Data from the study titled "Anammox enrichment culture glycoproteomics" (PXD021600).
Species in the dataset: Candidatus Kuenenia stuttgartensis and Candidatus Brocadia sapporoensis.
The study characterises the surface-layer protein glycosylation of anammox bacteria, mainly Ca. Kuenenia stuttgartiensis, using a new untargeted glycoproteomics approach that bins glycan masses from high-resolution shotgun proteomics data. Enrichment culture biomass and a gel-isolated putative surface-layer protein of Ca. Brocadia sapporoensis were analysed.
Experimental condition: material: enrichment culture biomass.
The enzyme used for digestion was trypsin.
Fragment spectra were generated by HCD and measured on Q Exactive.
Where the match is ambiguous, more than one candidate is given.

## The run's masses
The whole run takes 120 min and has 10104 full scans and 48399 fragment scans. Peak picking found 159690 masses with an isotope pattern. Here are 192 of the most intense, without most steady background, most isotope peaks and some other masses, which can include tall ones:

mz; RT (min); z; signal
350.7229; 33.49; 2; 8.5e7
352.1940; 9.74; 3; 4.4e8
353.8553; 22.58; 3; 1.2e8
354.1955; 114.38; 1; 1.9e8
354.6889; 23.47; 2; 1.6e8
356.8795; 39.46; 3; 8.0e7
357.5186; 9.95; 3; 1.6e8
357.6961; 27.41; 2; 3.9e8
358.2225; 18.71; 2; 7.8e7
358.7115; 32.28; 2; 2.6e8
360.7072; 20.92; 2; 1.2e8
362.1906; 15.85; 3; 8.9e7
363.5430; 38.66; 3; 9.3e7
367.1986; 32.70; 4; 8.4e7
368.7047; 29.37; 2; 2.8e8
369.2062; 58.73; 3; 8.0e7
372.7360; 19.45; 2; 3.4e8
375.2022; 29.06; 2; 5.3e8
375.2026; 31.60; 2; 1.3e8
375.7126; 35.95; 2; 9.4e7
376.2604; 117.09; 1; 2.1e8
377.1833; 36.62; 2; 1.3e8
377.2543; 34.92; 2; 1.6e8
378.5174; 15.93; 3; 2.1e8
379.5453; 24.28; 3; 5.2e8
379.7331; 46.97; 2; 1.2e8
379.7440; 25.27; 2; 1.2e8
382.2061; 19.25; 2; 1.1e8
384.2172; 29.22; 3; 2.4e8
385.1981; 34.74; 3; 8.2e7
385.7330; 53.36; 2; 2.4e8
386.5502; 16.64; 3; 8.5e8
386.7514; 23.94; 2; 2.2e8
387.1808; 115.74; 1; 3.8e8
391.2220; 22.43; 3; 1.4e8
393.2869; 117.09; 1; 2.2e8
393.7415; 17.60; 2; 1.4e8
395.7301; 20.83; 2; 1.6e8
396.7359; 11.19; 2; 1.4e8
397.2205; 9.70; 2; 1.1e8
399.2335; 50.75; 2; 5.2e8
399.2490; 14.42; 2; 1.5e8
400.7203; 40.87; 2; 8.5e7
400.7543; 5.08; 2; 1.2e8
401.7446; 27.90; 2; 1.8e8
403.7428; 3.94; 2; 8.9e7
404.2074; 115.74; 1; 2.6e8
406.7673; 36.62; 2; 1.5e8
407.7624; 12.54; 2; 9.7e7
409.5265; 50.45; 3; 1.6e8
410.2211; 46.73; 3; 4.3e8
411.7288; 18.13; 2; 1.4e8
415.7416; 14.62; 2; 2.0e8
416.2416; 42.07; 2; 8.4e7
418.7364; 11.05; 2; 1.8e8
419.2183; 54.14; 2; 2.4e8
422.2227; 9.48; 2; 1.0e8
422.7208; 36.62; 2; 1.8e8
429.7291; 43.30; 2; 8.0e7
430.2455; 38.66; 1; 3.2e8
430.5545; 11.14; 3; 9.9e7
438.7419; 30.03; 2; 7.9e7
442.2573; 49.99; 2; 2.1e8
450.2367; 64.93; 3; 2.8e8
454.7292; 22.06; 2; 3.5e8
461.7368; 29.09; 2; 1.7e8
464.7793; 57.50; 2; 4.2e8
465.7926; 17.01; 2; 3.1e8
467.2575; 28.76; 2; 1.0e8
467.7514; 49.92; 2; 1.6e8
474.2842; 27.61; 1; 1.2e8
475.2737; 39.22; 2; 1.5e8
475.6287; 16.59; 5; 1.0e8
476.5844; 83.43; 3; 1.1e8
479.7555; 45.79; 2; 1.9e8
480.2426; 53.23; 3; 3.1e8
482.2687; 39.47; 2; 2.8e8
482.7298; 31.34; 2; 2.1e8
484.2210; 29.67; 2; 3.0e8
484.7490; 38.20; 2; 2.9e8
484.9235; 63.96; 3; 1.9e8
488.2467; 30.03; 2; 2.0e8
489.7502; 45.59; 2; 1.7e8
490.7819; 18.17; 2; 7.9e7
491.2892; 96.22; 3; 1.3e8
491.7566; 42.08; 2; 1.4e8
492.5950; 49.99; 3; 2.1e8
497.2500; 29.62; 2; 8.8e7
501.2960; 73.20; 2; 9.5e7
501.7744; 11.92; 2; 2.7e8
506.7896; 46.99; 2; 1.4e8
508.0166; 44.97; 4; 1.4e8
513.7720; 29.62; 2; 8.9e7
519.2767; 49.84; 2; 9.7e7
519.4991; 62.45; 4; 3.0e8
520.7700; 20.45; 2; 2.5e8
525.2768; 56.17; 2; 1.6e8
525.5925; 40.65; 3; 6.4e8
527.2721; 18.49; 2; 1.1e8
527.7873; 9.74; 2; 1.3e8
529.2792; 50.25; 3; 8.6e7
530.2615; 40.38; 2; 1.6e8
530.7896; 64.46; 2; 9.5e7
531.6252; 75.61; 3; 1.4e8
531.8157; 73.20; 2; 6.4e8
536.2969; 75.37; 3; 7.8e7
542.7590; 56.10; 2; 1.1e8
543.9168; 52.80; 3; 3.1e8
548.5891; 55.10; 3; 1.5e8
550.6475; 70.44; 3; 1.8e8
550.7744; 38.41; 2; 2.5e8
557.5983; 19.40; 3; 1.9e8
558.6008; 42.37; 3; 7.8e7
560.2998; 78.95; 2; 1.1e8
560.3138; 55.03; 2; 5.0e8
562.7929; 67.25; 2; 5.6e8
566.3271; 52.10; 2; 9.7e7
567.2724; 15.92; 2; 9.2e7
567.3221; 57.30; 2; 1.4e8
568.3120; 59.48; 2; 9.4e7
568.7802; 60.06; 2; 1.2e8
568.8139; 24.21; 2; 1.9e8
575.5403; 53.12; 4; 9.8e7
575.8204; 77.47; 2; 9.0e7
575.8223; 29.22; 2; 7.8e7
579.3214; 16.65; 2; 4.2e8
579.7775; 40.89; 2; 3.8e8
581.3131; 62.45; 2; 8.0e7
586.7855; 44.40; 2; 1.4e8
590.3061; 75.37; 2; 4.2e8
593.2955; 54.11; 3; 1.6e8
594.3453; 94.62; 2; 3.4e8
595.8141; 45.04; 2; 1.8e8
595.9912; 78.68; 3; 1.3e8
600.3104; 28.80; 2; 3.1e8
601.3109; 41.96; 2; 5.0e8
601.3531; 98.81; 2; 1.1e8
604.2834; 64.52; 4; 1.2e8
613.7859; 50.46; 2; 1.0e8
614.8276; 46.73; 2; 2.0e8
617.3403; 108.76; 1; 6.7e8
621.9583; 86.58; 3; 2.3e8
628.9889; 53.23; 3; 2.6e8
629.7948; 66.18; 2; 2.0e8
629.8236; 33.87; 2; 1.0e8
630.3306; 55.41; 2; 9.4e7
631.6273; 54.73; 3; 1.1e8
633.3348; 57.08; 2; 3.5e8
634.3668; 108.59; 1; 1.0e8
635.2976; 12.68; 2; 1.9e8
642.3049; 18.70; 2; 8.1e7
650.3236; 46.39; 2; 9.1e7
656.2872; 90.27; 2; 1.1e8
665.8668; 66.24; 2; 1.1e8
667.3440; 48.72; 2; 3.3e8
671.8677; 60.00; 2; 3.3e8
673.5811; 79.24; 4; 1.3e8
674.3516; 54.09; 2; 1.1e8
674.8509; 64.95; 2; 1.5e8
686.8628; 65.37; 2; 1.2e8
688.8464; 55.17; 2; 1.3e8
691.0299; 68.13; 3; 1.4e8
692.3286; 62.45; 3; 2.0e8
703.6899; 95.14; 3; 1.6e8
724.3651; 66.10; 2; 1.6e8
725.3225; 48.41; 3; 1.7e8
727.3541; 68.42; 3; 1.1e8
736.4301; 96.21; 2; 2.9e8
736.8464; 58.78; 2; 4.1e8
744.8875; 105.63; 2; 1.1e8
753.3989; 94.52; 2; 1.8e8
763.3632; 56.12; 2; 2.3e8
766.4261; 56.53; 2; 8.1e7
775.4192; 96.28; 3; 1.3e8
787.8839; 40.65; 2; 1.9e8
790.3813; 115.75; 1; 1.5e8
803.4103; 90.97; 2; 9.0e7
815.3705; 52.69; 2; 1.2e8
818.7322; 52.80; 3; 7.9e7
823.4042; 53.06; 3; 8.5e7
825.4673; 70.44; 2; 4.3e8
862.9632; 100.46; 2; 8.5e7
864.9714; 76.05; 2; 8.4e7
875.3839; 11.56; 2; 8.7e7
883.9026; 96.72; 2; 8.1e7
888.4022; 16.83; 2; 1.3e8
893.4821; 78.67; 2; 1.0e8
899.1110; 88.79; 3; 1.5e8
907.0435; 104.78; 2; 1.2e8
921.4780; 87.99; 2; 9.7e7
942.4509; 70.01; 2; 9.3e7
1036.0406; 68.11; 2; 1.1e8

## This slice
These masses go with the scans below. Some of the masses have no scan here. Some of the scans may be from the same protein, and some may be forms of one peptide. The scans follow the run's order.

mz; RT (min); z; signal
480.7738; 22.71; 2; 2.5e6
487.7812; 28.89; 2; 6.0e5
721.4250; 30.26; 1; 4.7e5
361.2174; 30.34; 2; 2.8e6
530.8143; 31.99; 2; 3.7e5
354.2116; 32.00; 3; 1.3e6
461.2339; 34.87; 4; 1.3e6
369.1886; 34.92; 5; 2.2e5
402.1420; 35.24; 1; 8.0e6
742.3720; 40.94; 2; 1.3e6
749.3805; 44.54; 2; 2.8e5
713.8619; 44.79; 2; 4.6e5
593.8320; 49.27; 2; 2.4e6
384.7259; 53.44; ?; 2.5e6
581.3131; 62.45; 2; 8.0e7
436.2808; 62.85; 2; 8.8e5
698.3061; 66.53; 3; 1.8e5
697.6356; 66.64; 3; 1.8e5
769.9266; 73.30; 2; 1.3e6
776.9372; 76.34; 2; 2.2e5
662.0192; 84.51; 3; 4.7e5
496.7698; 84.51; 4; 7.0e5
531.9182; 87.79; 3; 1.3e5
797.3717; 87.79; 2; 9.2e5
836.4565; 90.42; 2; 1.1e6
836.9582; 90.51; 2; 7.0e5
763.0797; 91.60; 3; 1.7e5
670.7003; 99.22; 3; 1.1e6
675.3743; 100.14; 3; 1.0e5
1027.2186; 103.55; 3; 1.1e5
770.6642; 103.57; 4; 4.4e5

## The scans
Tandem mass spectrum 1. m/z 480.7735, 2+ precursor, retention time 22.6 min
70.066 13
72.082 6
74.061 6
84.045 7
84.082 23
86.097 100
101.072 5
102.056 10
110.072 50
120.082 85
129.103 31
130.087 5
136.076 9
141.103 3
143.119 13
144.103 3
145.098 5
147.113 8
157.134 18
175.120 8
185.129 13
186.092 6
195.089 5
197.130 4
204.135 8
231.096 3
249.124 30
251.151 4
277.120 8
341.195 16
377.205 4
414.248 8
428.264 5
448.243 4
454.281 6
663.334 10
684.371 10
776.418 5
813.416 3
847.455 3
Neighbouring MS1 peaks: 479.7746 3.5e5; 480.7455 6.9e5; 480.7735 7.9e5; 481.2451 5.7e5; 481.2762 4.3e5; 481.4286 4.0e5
Top hit: LAISQATEK
Estimated confidence: 0.99
From: NADP-reducing hydrogenase subunit HndC (nuoF, Q1PW49, Kuenenia stuttgartiensis)
Ion assignments: Imm-T 74.06 | Imm-E-H2O 84.05 | Imm-K-NH3 84.08 | Imm-L/I 86.10 | Imm-Q 101.07 | Imm-E 102.06 | y1-H2O 129.10 | y1-NH3 130.09 | y1 147.11 | a2 157.13 | b2 185.13 | y3 377.21 | y4 448.24 | y6 663.33 | y7 776.42 | y8 847.46

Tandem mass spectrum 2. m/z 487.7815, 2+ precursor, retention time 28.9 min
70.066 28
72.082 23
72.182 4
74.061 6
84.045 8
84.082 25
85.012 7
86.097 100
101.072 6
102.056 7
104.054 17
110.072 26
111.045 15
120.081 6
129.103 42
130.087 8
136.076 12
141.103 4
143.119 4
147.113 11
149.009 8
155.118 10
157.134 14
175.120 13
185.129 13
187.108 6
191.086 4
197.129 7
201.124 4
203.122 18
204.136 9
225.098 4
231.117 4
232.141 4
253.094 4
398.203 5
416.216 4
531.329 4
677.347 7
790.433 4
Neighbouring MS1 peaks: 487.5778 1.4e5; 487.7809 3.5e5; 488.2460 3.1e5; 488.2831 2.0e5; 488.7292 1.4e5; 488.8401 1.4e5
Top hit: LAISQATE[Methyl]K
Estimated confidence: 0.35
Also possible: something else (0.65)
From: NADP-reducing hydrogenase subunit HndC (nuoF, Q1PW49, Kuenenia stuttgartiensis), if the peptide is right
Ion assignments: Imm-T 74.06 | Imm-Q-NH3 84.05 | Imm-K-NH3 84.08 | Imm-L/I 86.10 | Imm-Q 101.07 | y1-H2O 129.10 | y1-NH3 130.09 | y1 147.11 | a2 157.13 | b2 185.13 | y6 677.35 | y7 790.43

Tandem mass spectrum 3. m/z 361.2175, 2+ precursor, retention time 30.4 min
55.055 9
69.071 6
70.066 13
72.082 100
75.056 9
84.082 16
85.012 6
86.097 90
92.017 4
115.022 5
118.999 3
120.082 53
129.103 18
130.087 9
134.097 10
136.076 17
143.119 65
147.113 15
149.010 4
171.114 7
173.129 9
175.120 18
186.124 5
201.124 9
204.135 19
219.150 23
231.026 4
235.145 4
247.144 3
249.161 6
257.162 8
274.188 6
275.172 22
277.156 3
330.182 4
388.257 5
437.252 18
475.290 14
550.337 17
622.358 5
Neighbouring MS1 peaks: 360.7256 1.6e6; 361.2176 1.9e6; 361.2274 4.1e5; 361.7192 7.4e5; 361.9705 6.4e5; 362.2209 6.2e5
Top hit: VFSLAGK
Estimated confidence: 0.99
From: NADP-reducing hydrogenase subunit HndC (nuoF, Q1PW49, Kuenenia stuttgartiensis)
Ion assignments: Imm-V 72.08 | Imm-K-NH3 84.08 | Imm-L/I 86.10 | Imm-F 120.08 | y1-H2O 129.10 | y1-NH3 130.09 | y1 147.11 | int. SL-CO 173.13 | y2-H2O 186.12 | int. SL 201.12 | y2 204.14 | a2 219.15 | b2 247.14 | y3-H2O 257.16 | y3 275.17 | y4 388.26 | y5 475.29 | y6 622.36

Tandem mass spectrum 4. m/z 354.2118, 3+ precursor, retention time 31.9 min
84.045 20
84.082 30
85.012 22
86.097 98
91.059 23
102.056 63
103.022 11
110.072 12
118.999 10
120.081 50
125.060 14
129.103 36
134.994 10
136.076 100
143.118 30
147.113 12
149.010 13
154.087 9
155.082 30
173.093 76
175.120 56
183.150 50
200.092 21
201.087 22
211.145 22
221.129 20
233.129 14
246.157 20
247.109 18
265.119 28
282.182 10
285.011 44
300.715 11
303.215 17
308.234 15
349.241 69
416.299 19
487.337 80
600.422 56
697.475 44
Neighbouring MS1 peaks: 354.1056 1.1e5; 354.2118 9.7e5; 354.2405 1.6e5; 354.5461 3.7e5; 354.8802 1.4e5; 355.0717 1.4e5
Top hit: AEYPLAIKR
Estimated confidence: 0.99
From: NADP-reducing hydrogenase subunit HndC (nuoF, Q1PW49, Kuenenia stuttgartiensis)
Ion assignments: Imm-E-H2O 84.05 | Imm-K-NH3 84.08 | Imm-L/I 86.10 | Imm-E 102.06 | Imm-Y 136.08 | a2 173.09 | y1 175.12 | int. PL-CO 183.15 | b2 201.09 | int. PL 211.15 | int. PLA 282.18 | y5²⁺ 300.72 | y2 303.22 | y6²⁺ 349.24 | y3 416.30 | y4 487.34 | y5 600.42 | y6 697.48

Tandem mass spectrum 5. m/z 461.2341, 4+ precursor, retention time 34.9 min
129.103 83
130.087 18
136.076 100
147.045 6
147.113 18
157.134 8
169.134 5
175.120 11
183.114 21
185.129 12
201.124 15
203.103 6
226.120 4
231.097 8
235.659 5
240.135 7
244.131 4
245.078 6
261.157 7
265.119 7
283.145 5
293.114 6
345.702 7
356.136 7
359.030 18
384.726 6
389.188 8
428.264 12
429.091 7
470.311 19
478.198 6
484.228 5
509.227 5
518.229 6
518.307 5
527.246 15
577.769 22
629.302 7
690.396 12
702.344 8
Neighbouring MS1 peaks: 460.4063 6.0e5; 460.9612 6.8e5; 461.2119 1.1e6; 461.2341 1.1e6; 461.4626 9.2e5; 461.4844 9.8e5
Top hit: YFKDEYVEHIKENK
Estimated confidence: 0.90
From: NADP-reducing hydrogenase subunit HndC (nuoF, Q1PW49, Kuenenia stuttgartiensis)
Ion assignments: y1-H2O 129.10 | y1-NH3 130.09 | Imm-Y 136.08 | y1 147.11 | y2-NH3 244.13 | y2 261.16 | a2 283.15 | y6²⁺ 384.73 | y11²⁺ 702.34

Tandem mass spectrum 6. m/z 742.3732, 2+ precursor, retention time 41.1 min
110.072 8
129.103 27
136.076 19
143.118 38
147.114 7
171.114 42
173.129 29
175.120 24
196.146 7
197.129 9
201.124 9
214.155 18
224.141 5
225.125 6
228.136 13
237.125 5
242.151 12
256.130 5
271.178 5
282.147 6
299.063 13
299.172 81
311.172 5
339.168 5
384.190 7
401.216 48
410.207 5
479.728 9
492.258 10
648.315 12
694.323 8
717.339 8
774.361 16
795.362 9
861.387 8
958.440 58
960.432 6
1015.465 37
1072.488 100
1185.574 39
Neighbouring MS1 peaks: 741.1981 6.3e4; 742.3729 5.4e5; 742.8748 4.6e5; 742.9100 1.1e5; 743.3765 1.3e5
Top hit: AVQLGGPSGGC[Carbamidomethyl]VPER
Estimated confidence: 0.99
From: NADP-reducing hydrogenase subunit HndC (nuoF, Q1PW49, Kuenenia stuttgartiensis)
Ion assignments: a2 143.12 | b2 171.11 | y1 175.12 | int. VP 197.13 | int. QL-CO 214.16 | int. VQ 228.14 | int. QL 242.15 | a3 271.18 | b3-NH3 282.15 | b3 299.17 | y3-NH3 384.19 | y3 401.22 | y9²⁺ 479.73 | y13-H2O²⁺ 648.32 | y6 717.34 | y7 774.36 | y8 861.39 | y9 958.44 | y10 1015.47 | y11 1072.49 | y12 1185.57

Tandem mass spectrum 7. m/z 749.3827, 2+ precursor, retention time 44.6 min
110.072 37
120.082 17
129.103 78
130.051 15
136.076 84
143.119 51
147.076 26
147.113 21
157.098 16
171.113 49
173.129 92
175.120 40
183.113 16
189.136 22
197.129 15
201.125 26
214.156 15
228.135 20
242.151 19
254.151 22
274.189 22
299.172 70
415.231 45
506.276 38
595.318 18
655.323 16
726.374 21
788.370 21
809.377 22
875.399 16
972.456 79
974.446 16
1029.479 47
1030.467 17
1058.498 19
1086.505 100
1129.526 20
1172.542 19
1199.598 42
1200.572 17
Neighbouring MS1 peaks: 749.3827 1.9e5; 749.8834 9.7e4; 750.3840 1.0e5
Against scan 6, the neutral mass is about 14.02 Da heavier. Shared peaks include that scan's b2, b3 and y1. Shifted by that mass: that scan's y3 to 415.23, y7 to 788.37, y8 to 875.40, y9 to 972.46, y10 to 1029.48.
Top hit: AVQLGGPSGGC[Carbamidomethyl]VPE[Methyl]R
Estimated confidence: 0.70
Also possible: AVQLGGPSGGC[Carbamidomethyl]VPER[Methyl] (0.15)
From: NADP-reducing hydrogenase subunit HndC (nuoF, Q1PW49, Kuenenia stuttgartiensis)
Ion assignments (top candidate): a2 143.12 | b2 171.11 | y1 175.12 | int. VP 197.13 | int. QL-CO 214.16 | int. VQ 228.14 | int. QL 242.15 | b3 299.17 | y3 415.23 | y13-H2O²⁺ 655.32 | y7 788.37 | y8 875.40 | y9 972.46 | y10 1029.48 | y11 1086.51 | y12 1199.60

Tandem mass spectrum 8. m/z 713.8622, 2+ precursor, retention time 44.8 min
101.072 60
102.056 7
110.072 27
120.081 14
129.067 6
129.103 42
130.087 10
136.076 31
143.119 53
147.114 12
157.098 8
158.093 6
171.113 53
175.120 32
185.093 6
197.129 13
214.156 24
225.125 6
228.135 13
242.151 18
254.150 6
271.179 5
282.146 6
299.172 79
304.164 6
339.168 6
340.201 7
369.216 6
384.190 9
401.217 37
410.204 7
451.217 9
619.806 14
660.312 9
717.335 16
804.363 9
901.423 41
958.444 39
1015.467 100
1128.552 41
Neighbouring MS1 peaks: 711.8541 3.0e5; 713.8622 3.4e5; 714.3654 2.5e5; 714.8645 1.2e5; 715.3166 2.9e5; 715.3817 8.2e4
Against scan 6, this peptide measures about 57.02 Da lighter. The peaks in common include scan 6's b2, b3, y1 and y3. Shifted by that mass, divided by the ion's charge: scan 6's y6 to 660.31, y7 to 717.34, y8 to 804.36, y9 to 901.42, y9²⁺ to 451.22.
Top hit: AVQLGGPSGGCVPER
Estimated confidence: 0.99
From: NADP-reducing hydrogenase subunit HndC (nuoF, Q1PW49, Kuenenia stuttgartiensis)
Ion assignments: Imm-Q 101.07 | Imm-E 102.06 | a2 143.12 | int. PS-CO 157.10 | y1-NH3 158.09 | b2 171.11 | y1 175.12 | int. PS 185.09 | int. VP 197.13 | int. QL-CO 214.16 | int. VQ 228.14 | int. QL 242.15 | a3 271.18 | b3-NH3 282.15 | b3 299.17 | y2 304.16 | y3-NH3 384.19 | y3 401.22 | y9²⁺ 451.22 | y13-H2O²⁺ 619.81 | y6 660.31 | y7 717.34 | y8 804.36 | y9 901.42 | y10 958.44 | y11 1015.47 | y12 1128.55

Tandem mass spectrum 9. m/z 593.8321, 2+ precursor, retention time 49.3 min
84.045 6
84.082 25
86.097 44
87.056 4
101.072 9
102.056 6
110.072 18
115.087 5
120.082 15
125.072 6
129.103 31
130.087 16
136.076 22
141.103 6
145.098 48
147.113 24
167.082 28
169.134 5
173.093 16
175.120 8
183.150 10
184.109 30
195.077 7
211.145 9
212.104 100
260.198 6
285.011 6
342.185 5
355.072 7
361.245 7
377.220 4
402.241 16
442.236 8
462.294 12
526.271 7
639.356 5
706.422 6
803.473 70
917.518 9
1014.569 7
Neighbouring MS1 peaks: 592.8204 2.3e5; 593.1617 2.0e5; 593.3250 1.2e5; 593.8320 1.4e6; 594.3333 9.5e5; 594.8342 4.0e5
Top hit: TAPNPIMTTLK
Estimated confidence: 0.99
From: NADP-reducing hydrogenase subunit HndC (nuoF, Q1PW49, Kuenenia stuttgartiensis)
Ion assignments: Imm-K-NH3 84.08 | Imm-L/I 86.10 | Imm-N 87.06 | y1-H2O 129.10 | y1-NH3 130.09 | a2 145.10 | y1 147.11 | b2 173.09 | int. PI-CO 183.15 | int. PN-CO 184.11 | int. PI 211.15 | int. PN 212.10 | y2 260.20 | int. PIM 342.19 | y3 361.25 | y7²⁺ 402.24 | y4 462.29 | y6 706.42 | y7 803.47 | y8 917.52 | y9 1014.57

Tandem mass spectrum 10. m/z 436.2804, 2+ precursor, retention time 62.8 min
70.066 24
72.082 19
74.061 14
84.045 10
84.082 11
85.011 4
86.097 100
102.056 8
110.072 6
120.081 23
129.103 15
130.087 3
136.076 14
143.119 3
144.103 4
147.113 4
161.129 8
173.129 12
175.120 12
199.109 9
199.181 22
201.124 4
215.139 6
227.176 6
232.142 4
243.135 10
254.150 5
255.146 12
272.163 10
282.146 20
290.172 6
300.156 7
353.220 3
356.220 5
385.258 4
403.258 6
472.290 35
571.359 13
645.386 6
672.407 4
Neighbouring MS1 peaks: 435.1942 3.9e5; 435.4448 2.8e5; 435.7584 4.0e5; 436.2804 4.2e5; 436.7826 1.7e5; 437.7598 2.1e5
Top hit: LLEILE[Methyl]K
Estimated confidence: 0.70
Also possible: something else (0.30)
From: NADP-reducing hydrogenase subunit HndC (nuoF, Q1PW49, Kuenenia stuttgartiensis), if the peptide is right
Ion assignments: Imm-E-H2O 84.05 | Imm-K-NH3 84.08 | Imm-L/I 86.10 | Imm-E 102.06 | y1-H2O 129.10 | y1-NH3 130.09 | y1 147.11 | a2 199.18 | b2 227.18 | y2-H2O 272.16 | y2 290.17 | b3 356.22 | y3 403.26 | y5 645.39

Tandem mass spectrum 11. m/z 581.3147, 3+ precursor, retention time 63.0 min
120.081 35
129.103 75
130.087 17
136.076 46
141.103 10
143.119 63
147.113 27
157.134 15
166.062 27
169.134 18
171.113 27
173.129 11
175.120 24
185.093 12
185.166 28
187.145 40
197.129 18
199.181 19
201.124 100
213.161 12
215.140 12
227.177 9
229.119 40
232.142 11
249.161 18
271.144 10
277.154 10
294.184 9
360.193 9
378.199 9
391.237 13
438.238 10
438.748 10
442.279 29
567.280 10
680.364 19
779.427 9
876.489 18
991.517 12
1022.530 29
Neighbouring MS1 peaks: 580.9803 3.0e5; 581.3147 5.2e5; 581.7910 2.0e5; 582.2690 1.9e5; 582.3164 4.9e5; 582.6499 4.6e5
Top hit: DIIYTIGGGTSSGKPFK selected as M+1
Estimated confidence: 0.90
From: NADP-reducing hydrogenase subunit HndC (nuoF, Q1PW49, Kuenenia stuttgartiensis)
Ion assignments: Imm-F 120.08 | y1-H2O 129.10 | y1-NH3 130.09 | Imm-Y 136.08 | y1 147.11 | a2 201.12 | b2 229.12 | y2-NH3 277.15 | y2 294.18 | y3 391.24 | b10 991.52 | y11 1022.53

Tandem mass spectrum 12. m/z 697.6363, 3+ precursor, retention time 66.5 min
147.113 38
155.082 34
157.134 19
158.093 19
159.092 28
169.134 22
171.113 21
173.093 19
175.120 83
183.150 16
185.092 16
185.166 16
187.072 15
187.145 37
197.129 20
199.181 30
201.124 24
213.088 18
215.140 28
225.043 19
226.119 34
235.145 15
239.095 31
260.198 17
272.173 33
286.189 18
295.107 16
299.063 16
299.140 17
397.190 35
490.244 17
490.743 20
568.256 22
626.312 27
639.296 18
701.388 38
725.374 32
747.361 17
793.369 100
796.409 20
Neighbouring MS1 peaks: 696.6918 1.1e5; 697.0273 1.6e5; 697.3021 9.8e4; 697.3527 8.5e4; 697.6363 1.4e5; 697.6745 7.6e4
Top hit: KYMIC[Carbamidomethyl]NADEGDPGAFMDR selected as M+1
Estimated confidence: 0.60
Also possible: something else (0.40)
From: NADP-reducing hydrogenase subunit HndC (nuoF, Q1PW49, Kuenenia stuttgartiensis), if the peptide is right
Ion assignments: y1-NH3 158.09 | y1 175.12 | int. PGA 226.12 | y7²⁺ 397.19 | y4 568.26 | y5 639.30 | y7 793.37

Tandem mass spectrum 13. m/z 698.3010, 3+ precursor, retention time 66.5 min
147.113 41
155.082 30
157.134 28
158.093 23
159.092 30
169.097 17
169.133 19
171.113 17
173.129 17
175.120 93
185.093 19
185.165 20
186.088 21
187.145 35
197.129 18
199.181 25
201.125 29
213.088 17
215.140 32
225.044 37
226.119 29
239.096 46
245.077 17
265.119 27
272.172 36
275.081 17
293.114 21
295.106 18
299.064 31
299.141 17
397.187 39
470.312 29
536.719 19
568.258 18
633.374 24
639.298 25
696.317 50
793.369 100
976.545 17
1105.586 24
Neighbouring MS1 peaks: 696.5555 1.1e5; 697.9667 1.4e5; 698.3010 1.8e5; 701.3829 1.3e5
Top hit: KYMIC[Carbamidomethyl]NADEGDPGAFMDR selected as M+3
Estimated confidence: 0.65
Also possible: KYMIC[Carbamidomethyl]N[Deamidated]ADEGDPGAFMDR selected as M+2 (0.25)
From: NADP-reducing hydrogenase subunit HndC (nuoF, Q1PW49, Kuenenia stuttgartiensis)
Ion assignments (top candidate): y1-NH3 158.09 | y1 175.12 | int. PGA 226.12 | y7²⁺ 397.19 | y4 568.26 | y5 639.30 | b5 696.32 | y7 793.37

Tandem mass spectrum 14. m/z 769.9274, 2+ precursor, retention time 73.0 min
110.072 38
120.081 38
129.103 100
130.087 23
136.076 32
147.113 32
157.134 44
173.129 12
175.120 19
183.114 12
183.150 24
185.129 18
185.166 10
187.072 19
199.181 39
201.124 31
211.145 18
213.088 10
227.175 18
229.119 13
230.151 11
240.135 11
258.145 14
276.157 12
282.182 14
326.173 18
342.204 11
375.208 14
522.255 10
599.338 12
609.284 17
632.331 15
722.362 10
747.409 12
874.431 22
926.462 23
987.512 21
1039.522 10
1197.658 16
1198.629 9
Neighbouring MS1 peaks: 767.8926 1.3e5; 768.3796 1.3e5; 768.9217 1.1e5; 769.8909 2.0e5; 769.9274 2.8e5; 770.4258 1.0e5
Top hit: ILDPLLNQGAIDEK
Estimated confidence: 0.99
From: NADP-reducing hydrogenase subunit HndC (nuoF, Q1PW49, Kuenenia stuttgartiensis)
Ion assignments: y1-H2O 129.10 | y1-NH3 130.09 | y1 147.11 | a2 199.18 | b2 227.18 | y2-H2O 258.15 | y2 276.16 | int. LDP 326.17 | b3 342.20 | y11²⁺ 599.34 | y6 632.33 | y8 874.43 | y9 987.51 | y11 1197.66

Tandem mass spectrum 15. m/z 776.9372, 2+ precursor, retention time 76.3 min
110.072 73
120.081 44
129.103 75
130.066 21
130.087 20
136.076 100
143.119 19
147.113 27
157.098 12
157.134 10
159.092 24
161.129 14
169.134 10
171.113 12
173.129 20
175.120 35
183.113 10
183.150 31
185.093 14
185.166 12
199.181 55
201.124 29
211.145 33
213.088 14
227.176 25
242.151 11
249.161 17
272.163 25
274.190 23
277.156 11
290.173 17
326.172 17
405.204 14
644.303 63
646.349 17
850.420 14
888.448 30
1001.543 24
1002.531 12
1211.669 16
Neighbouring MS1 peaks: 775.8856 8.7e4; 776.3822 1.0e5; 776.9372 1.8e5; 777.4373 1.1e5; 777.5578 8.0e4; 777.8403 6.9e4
Compared with scan 14, this peptide measures about 14.02 Da heavier. Recurring here: that scan's b2 and y1. Moved by the same mass: scan 14's y2 to 290.17, y6 to 646.35, y8 to 888.45, y9 to 1001.54, y11 to 1211.67.
Top hit: ILDPLLNQGAIDE[Methyl]K
Estimated confidence: 0.90
From: NADP-reducing hydrogenase subunit HndC (nuoF, Q1PW49, Kuenenia stuttgartiensis)
Ion assignments: y1-H2O 129.10 | y1-NH3 130.09 | y1 147.11 | a2 199.18 | b2 227.18 | int. GAI 242.15 | y2-H2O 272.16 | y2 290.17 | int. LDP 326.17 | y3 405.20 | y6 646.35 | y8 888.45 | y9 1001.54 | y11 1211.67

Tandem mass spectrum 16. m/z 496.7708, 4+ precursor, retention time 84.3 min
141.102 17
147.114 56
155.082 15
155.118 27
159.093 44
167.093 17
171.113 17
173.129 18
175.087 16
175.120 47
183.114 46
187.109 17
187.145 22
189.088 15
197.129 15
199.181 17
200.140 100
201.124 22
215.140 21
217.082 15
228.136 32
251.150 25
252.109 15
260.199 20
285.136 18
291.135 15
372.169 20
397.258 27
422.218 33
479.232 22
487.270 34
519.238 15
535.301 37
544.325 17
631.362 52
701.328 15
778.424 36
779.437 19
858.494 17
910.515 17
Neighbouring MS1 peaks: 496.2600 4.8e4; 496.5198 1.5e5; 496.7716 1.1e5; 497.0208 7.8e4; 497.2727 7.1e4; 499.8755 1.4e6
Top hit: NLLGHNILNSEFSFHLK selected as M+1
Estimated confidence: 0.98
From: NADP-reducing hydrogenase subunit HndC (nuoF, Q1PW49, Kuenenia stuttgartiensis)
Ion assignments: y1 147.11 | a2 200.14 | b2 228.14 | y2 260.20 | int. SFH 372.17 | y3 397.26 | int. LGHN 422.22 | int. FSFH 519.24 | b5 535.30 | y4 544.33 | y5 631.36 | y6 778.42 | b8-NH3 858.49

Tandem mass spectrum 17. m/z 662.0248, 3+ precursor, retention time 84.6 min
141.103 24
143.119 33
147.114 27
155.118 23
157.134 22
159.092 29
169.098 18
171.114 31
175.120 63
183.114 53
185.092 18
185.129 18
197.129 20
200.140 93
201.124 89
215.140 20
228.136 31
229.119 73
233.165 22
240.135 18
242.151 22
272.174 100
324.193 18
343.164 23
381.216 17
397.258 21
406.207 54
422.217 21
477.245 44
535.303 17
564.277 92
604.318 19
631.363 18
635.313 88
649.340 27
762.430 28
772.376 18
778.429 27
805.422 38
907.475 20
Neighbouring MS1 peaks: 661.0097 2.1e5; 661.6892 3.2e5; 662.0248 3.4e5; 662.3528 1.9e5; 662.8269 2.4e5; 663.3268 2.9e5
Top hit: NLLGHNILNSEFSFHLK selected as M+1
Estimated confidence: 0.99
From: NADP-reducing hydrogenase subunit HndC (nuoF, Q1PW49, Kuenenia stuttgartiensis)
Ion assignments: y1 147.11 | a2 200.14 | b2 228.14 | b3-NH3 324.19 | b4-NH3 381.22 | y3 397.26 | int. LGHN 422.22 | b5 535.30 | y5 631.36 | b6 649.34 | b7 762.43 | y6 778.43 | y7 907.48

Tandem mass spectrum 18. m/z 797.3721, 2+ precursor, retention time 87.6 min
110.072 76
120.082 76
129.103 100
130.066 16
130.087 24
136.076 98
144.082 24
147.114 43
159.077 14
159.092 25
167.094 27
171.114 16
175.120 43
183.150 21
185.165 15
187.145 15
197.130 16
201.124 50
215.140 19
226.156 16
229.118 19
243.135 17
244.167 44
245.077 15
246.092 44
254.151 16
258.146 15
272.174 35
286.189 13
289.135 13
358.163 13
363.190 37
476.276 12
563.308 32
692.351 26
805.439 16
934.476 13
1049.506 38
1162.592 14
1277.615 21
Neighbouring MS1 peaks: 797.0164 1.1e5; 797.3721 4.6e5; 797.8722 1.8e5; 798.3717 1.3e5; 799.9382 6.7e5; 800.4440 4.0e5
Top hit: GGMADLDELESLSEK
Estimated confidence: 0.99
From: NADP-reducing hydrogenase subunit HndC (nuoF, Q1PW49, Kuenenia stuttgartiensis)
Ion assignments: y1-H2O 129.10 | y1-NH3 130.09 | y1 147.11 | b3 246.09 | y2-H2O 258.15 | int. LDE 358.16 | y3 363.19 | y4 476.28 | y5 563.31 | y6 692.35 | y7 805.44 | y8 934.48 | y9 1049.51 | y10 1162.59 | y11 1277.62

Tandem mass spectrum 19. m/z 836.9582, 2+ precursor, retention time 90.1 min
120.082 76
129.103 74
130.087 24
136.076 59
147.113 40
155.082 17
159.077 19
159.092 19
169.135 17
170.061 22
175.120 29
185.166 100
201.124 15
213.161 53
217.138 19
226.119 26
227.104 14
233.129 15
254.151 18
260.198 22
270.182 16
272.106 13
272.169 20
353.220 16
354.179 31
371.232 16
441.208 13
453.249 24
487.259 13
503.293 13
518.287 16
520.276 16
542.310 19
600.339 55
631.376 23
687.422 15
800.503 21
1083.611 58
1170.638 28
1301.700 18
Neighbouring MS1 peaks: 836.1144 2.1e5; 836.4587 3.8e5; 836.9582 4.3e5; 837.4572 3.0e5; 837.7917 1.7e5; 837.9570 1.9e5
Top hit: VLGTMSPQQVIEEIK selected as M+1
Estimated confidence: 0.99
From: NADP-reducing hydrogenase subunit HndC (nuoF, Q1PW49, Kuenenia stuttgartiensis)
Ion assignments: y1-H2O 129.10 | y1-NH3 130.09 | y1 147.11 | a2 185.17 | b2 213.16 | y2 260.20 | b3 270.18 | b4-H2O 353.22 | int. PQQ 354.18 | b4 371.23 | int. PQQV 453.25 | y4 518.29 | y9²⁺ 542.31 | y5 631.38 | y9 1083.61 | y10 1170.64 | y11 1301.70

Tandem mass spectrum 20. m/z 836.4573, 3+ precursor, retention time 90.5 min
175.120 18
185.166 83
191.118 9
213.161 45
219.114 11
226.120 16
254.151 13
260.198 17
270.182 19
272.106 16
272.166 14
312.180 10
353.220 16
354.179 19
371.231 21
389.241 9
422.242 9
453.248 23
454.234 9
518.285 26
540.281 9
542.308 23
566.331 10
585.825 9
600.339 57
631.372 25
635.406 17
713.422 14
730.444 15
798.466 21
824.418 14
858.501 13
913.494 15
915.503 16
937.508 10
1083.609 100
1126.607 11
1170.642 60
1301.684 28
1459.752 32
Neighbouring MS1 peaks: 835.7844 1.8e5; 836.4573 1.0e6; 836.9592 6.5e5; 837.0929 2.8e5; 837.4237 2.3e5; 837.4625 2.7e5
Top hit: GGYEAVKKVLGTMSPQQVIEEIK selected as M+3
Estimated confidence: 0.90
From: NADP-reducing hydrogenase subunit HndC (nuoF, Q1PW49, Kuenenia stuttgartiensis)
Ion assignments: int. VL-CO 185.17 | int. VL 213.16 | int. PQ 226.12 | y2 260.20 | int. VLG 270.18 | int. PQQ 354.18 | y3-H2O 371.23 | y3 389.24 | int. PQQV 453.25 | y4 518.29 | y9²⁺ 542.31 | int. PQQVI 566.33 | y10²⁺ 585.83 | y5 631.37 | y6 730.44 | y7 858.50 | b9-NH3 915.50 | b18²⁺ 937.51 | y9 1083.61 | y10 1170.64 | y11 1301.68 | y13 1459.75

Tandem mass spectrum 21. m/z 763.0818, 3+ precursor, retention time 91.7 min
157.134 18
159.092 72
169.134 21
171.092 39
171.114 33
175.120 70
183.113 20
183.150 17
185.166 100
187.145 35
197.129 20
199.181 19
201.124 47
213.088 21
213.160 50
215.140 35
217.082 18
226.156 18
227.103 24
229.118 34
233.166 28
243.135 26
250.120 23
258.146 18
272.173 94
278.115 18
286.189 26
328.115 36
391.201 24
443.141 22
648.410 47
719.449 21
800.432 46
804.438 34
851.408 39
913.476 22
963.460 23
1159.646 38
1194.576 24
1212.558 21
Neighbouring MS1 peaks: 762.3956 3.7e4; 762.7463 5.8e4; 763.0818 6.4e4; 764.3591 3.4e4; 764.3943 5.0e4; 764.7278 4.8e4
Top hit: IVLENC[Carbamidomethyl]GIIDPDDIAPYIKK selected as M+1
Estimated confidence: 0.60
Also possible: something else (0.40)
From: NADP-reducing hydrogenase subunit HndC (nuoF, Q1PW49, Kuenenia stuttgartiensis), if the peptide is right
Ion assignments: a2 185.17 | b2 213.16 | y5 648.41 | y6 719.45 | y10 1159.65

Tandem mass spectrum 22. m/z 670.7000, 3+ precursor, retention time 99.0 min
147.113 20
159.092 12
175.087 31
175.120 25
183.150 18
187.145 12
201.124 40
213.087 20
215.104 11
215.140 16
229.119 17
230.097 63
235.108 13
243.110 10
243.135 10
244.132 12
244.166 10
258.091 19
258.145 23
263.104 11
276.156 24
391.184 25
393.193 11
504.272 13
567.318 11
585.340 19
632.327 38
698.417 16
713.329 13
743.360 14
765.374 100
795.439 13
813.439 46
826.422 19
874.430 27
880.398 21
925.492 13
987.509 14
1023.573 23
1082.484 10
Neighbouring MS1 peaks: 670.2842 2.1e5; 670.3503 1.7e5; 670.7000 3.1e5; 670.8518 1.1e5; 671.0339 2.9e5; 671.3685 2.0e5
Compared with scan 14, this peptide measures about 471.24 Da heavier. The peaks in common include that scan's y1, y2, y6, y8 and y9. Moved by the same mass: scan 14's b2 to 698.42 (b6 here), b3 to 813.44 (b7 here).
Top hit: DLDKILDPLLNQGAIDEK
Estimated confidence: 0.99
From: NADP-reducing hydrogenase subunit HndC (nuoF, Q1PW49, Kuenenia stuttgartiensis)
Ion assignments: y1 147.11 | a2 201.12 | int. DP 213.09 | b2 229.12 | int. NQ 243.11 | int. DK 244.13 | y2-H2O 258.15 | y2 276.16 | y3 391.18 | y4 504.27 | b5-H2O 567.32 | y6 632.33 | b6 698.42 | y7-NH3 743.36 | b7 813.44 | y8 874.43 | y9 987.51 | b9 1023.57

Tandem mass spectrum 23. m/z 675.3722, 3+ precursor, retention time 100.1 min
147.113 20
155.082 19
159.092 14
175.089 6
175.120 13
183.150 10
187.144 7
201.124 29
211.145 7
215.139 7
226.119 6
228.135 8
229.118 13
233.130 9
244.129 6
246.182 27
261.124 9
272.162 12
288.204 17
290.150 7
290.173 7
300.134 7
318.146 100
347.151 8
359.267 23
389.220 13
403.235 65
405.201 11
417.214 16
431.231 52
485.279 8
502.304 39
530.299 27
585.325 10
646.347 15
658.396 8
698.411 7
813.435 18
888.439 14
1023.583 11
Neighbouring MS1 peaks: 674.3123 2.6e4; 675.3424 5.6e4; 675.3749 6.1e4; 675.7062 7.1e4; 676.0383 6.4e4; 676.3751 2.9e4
Relative to scan 22, this peptide measures about 14.02 Da heavier. Recurring here: that scan's b2, b6, b7, b9 and y1. Moved by the same mass: scan 22's y2 to 290.17, y3 to 405.20, y6 to 646.35, y8 to 888.44.
Top hit: DLDKILDPLLNQGAIDE[Methyl]K
Estimated confidence: 0.90
From: NADP-reducing hydrogenase subunit HndC (nuoF, Q1PW49, Kuenenia stuttgartiensis)
Ion assignments: y1 147.11 | a2 201.12 | b2 229.12 | y2-H2O 272.16 | y2 290.17 | y3 405.20 | b5 585.33 | y6 646.35 | b6 698.41 | b7 813.44 | y8 888.44 | b9 1023.58

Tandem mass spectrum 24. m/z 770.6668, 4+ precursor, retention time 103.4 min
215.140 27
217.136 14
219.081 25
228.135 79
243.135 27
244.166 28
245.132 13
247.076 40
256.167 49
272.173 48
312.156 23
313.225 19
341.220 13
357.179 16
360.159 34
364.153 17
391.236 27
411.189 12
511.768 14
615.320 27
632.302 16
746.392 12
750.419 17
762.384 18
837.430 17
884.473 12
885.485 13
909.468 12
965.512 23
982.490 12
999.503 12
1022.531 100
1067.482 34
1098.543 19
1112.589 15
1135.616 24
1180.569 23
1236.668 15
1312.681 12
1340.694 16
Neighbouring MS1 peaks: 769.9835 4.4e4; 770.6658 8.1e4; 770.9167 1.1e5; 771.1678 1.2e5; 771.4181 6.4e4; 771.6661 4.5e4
Top hit: GGLIEVDMGTPLRDIIYTIGGGTSSGKPFK
Estimated confidence: 0.90
From: NADP-reducing hydrogenase subunit HndC (nuoF, Q1PW49, Kuenenia stuttgartiensis)
Ion assignments: b3 228.14 | a4 313.23 | b4 341.22 | y3 391.24 | y11²⁺ 511.77 | y7 750.42 | y10 965.51 | y11 1022.53 | y12 1135.62 | y13 1236.67

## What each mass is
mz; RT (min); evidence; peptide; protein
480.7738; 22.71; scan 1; LAISQATEK; nuoF
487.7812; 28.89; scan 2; LAISQATE[Methyl]K (only a guess); nuoF, if the peptide is right
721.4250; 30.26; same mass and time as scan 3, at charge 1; VFSLAGK; nuoF
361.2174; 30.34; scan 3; VFSLAGK; nuoF
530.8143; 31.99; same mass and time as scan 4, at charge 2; AEYPLAIKR; nuoF
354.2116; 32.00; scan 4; AEYPLAIKR; nuoF
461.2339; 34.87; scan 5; YFKDEYVEHIKENK; nuoF
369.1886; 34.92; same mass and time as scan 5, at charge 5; YFKDEYVEHIKENK; nuoF
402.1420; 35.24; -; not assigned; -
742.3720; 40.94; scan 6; AVQLGGPSGGC[Carbamidomethyl]VPER; nuoF
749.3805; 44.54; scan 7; AVQLGGPSGGC[Carbamidomethyl]VPE[Methyl]R (site uncertain); nuoF
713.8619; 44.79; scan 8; AVQLGGPSGGCVPER; nuoF
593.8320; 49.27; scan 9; TAPNPIMTTLK; nuoF
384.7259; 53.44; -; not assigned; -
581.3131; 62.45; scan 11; DIIYTIGGGTSSGKPFK selected as M+1; nuoF
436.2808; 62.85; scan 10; LLEILE[Methyl]K (uncertain); nuoF, if the peptide is right
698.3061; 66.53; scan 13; KYMIC[Carbamidomethyl]NADEGDPGAFMDR selected as M+3 (uncertain); nuoF
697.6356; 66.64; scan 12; KYMIC[Carbamidomethyl]NADEGDPGAFMDR selected as M+1 (uncertain); nuoF, if the peptide is right
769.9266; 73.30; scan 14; ILDPLLNQGAIDEK; nuoF
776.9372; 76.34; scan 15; ILDPLLNQGAIDE[Methyl]K; nuoF
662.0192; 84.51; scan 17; NLLGHNILNSEFSFHLK selected as M+1; nuoF
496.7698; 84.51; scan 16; NLLGHNILNSEFSFHLK selected as M+1; nuoF
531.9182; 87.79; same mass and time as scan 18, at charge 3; GGMADLDELESLSEK; nuoF
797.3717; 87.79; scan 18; GGMADLDELESLSEK; nuoF
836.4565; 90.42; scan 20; GGYEAVKKVLGTMSPQQVIEEIK selected as M+3; nuoF
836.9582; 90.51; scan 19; VLGTMSPQQVIEEIK selected as M+1; nuoF
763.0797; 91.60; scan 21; IVLENC[Carbamidomethyl]GIIDPDDIAPYIKK selected as M+1 (uncertain); nuoF, if the peptide is right
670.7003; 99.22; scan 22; DLDKILDPLLNQGAIDEK; nuoF
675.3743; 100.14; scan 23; DLDKILDPLLNQGAIDE[Methyl]K; nuoF
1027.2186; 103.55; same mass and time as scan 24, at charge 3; GGLIEVDMGTPLRDIIYTIGGGTSSGKPFK; nuoF
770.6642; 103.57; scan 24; GGLIEVDMGTPLRDIIYTIGGGTSSGKPFK; nuoF

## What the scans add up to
- Scans 1, 3, 4, 5, 6, 7, 8, 9, 11, 13, 14, 15, 16, 17, 18, 19, 20, 22, 23 and 24: 15 peptides of NADP-reducing hydrogenase subunit HndC (nuoF, Q1PW49, Kuenenia stuttgartiensis). These scans cover residues 76-93, 135-157, 186-203, 235-243, 246-271, 350-356, 360-404, 477-491 and 503-527 of its 594 residues. Scans 2, 10, 12 and 21 may belong here too.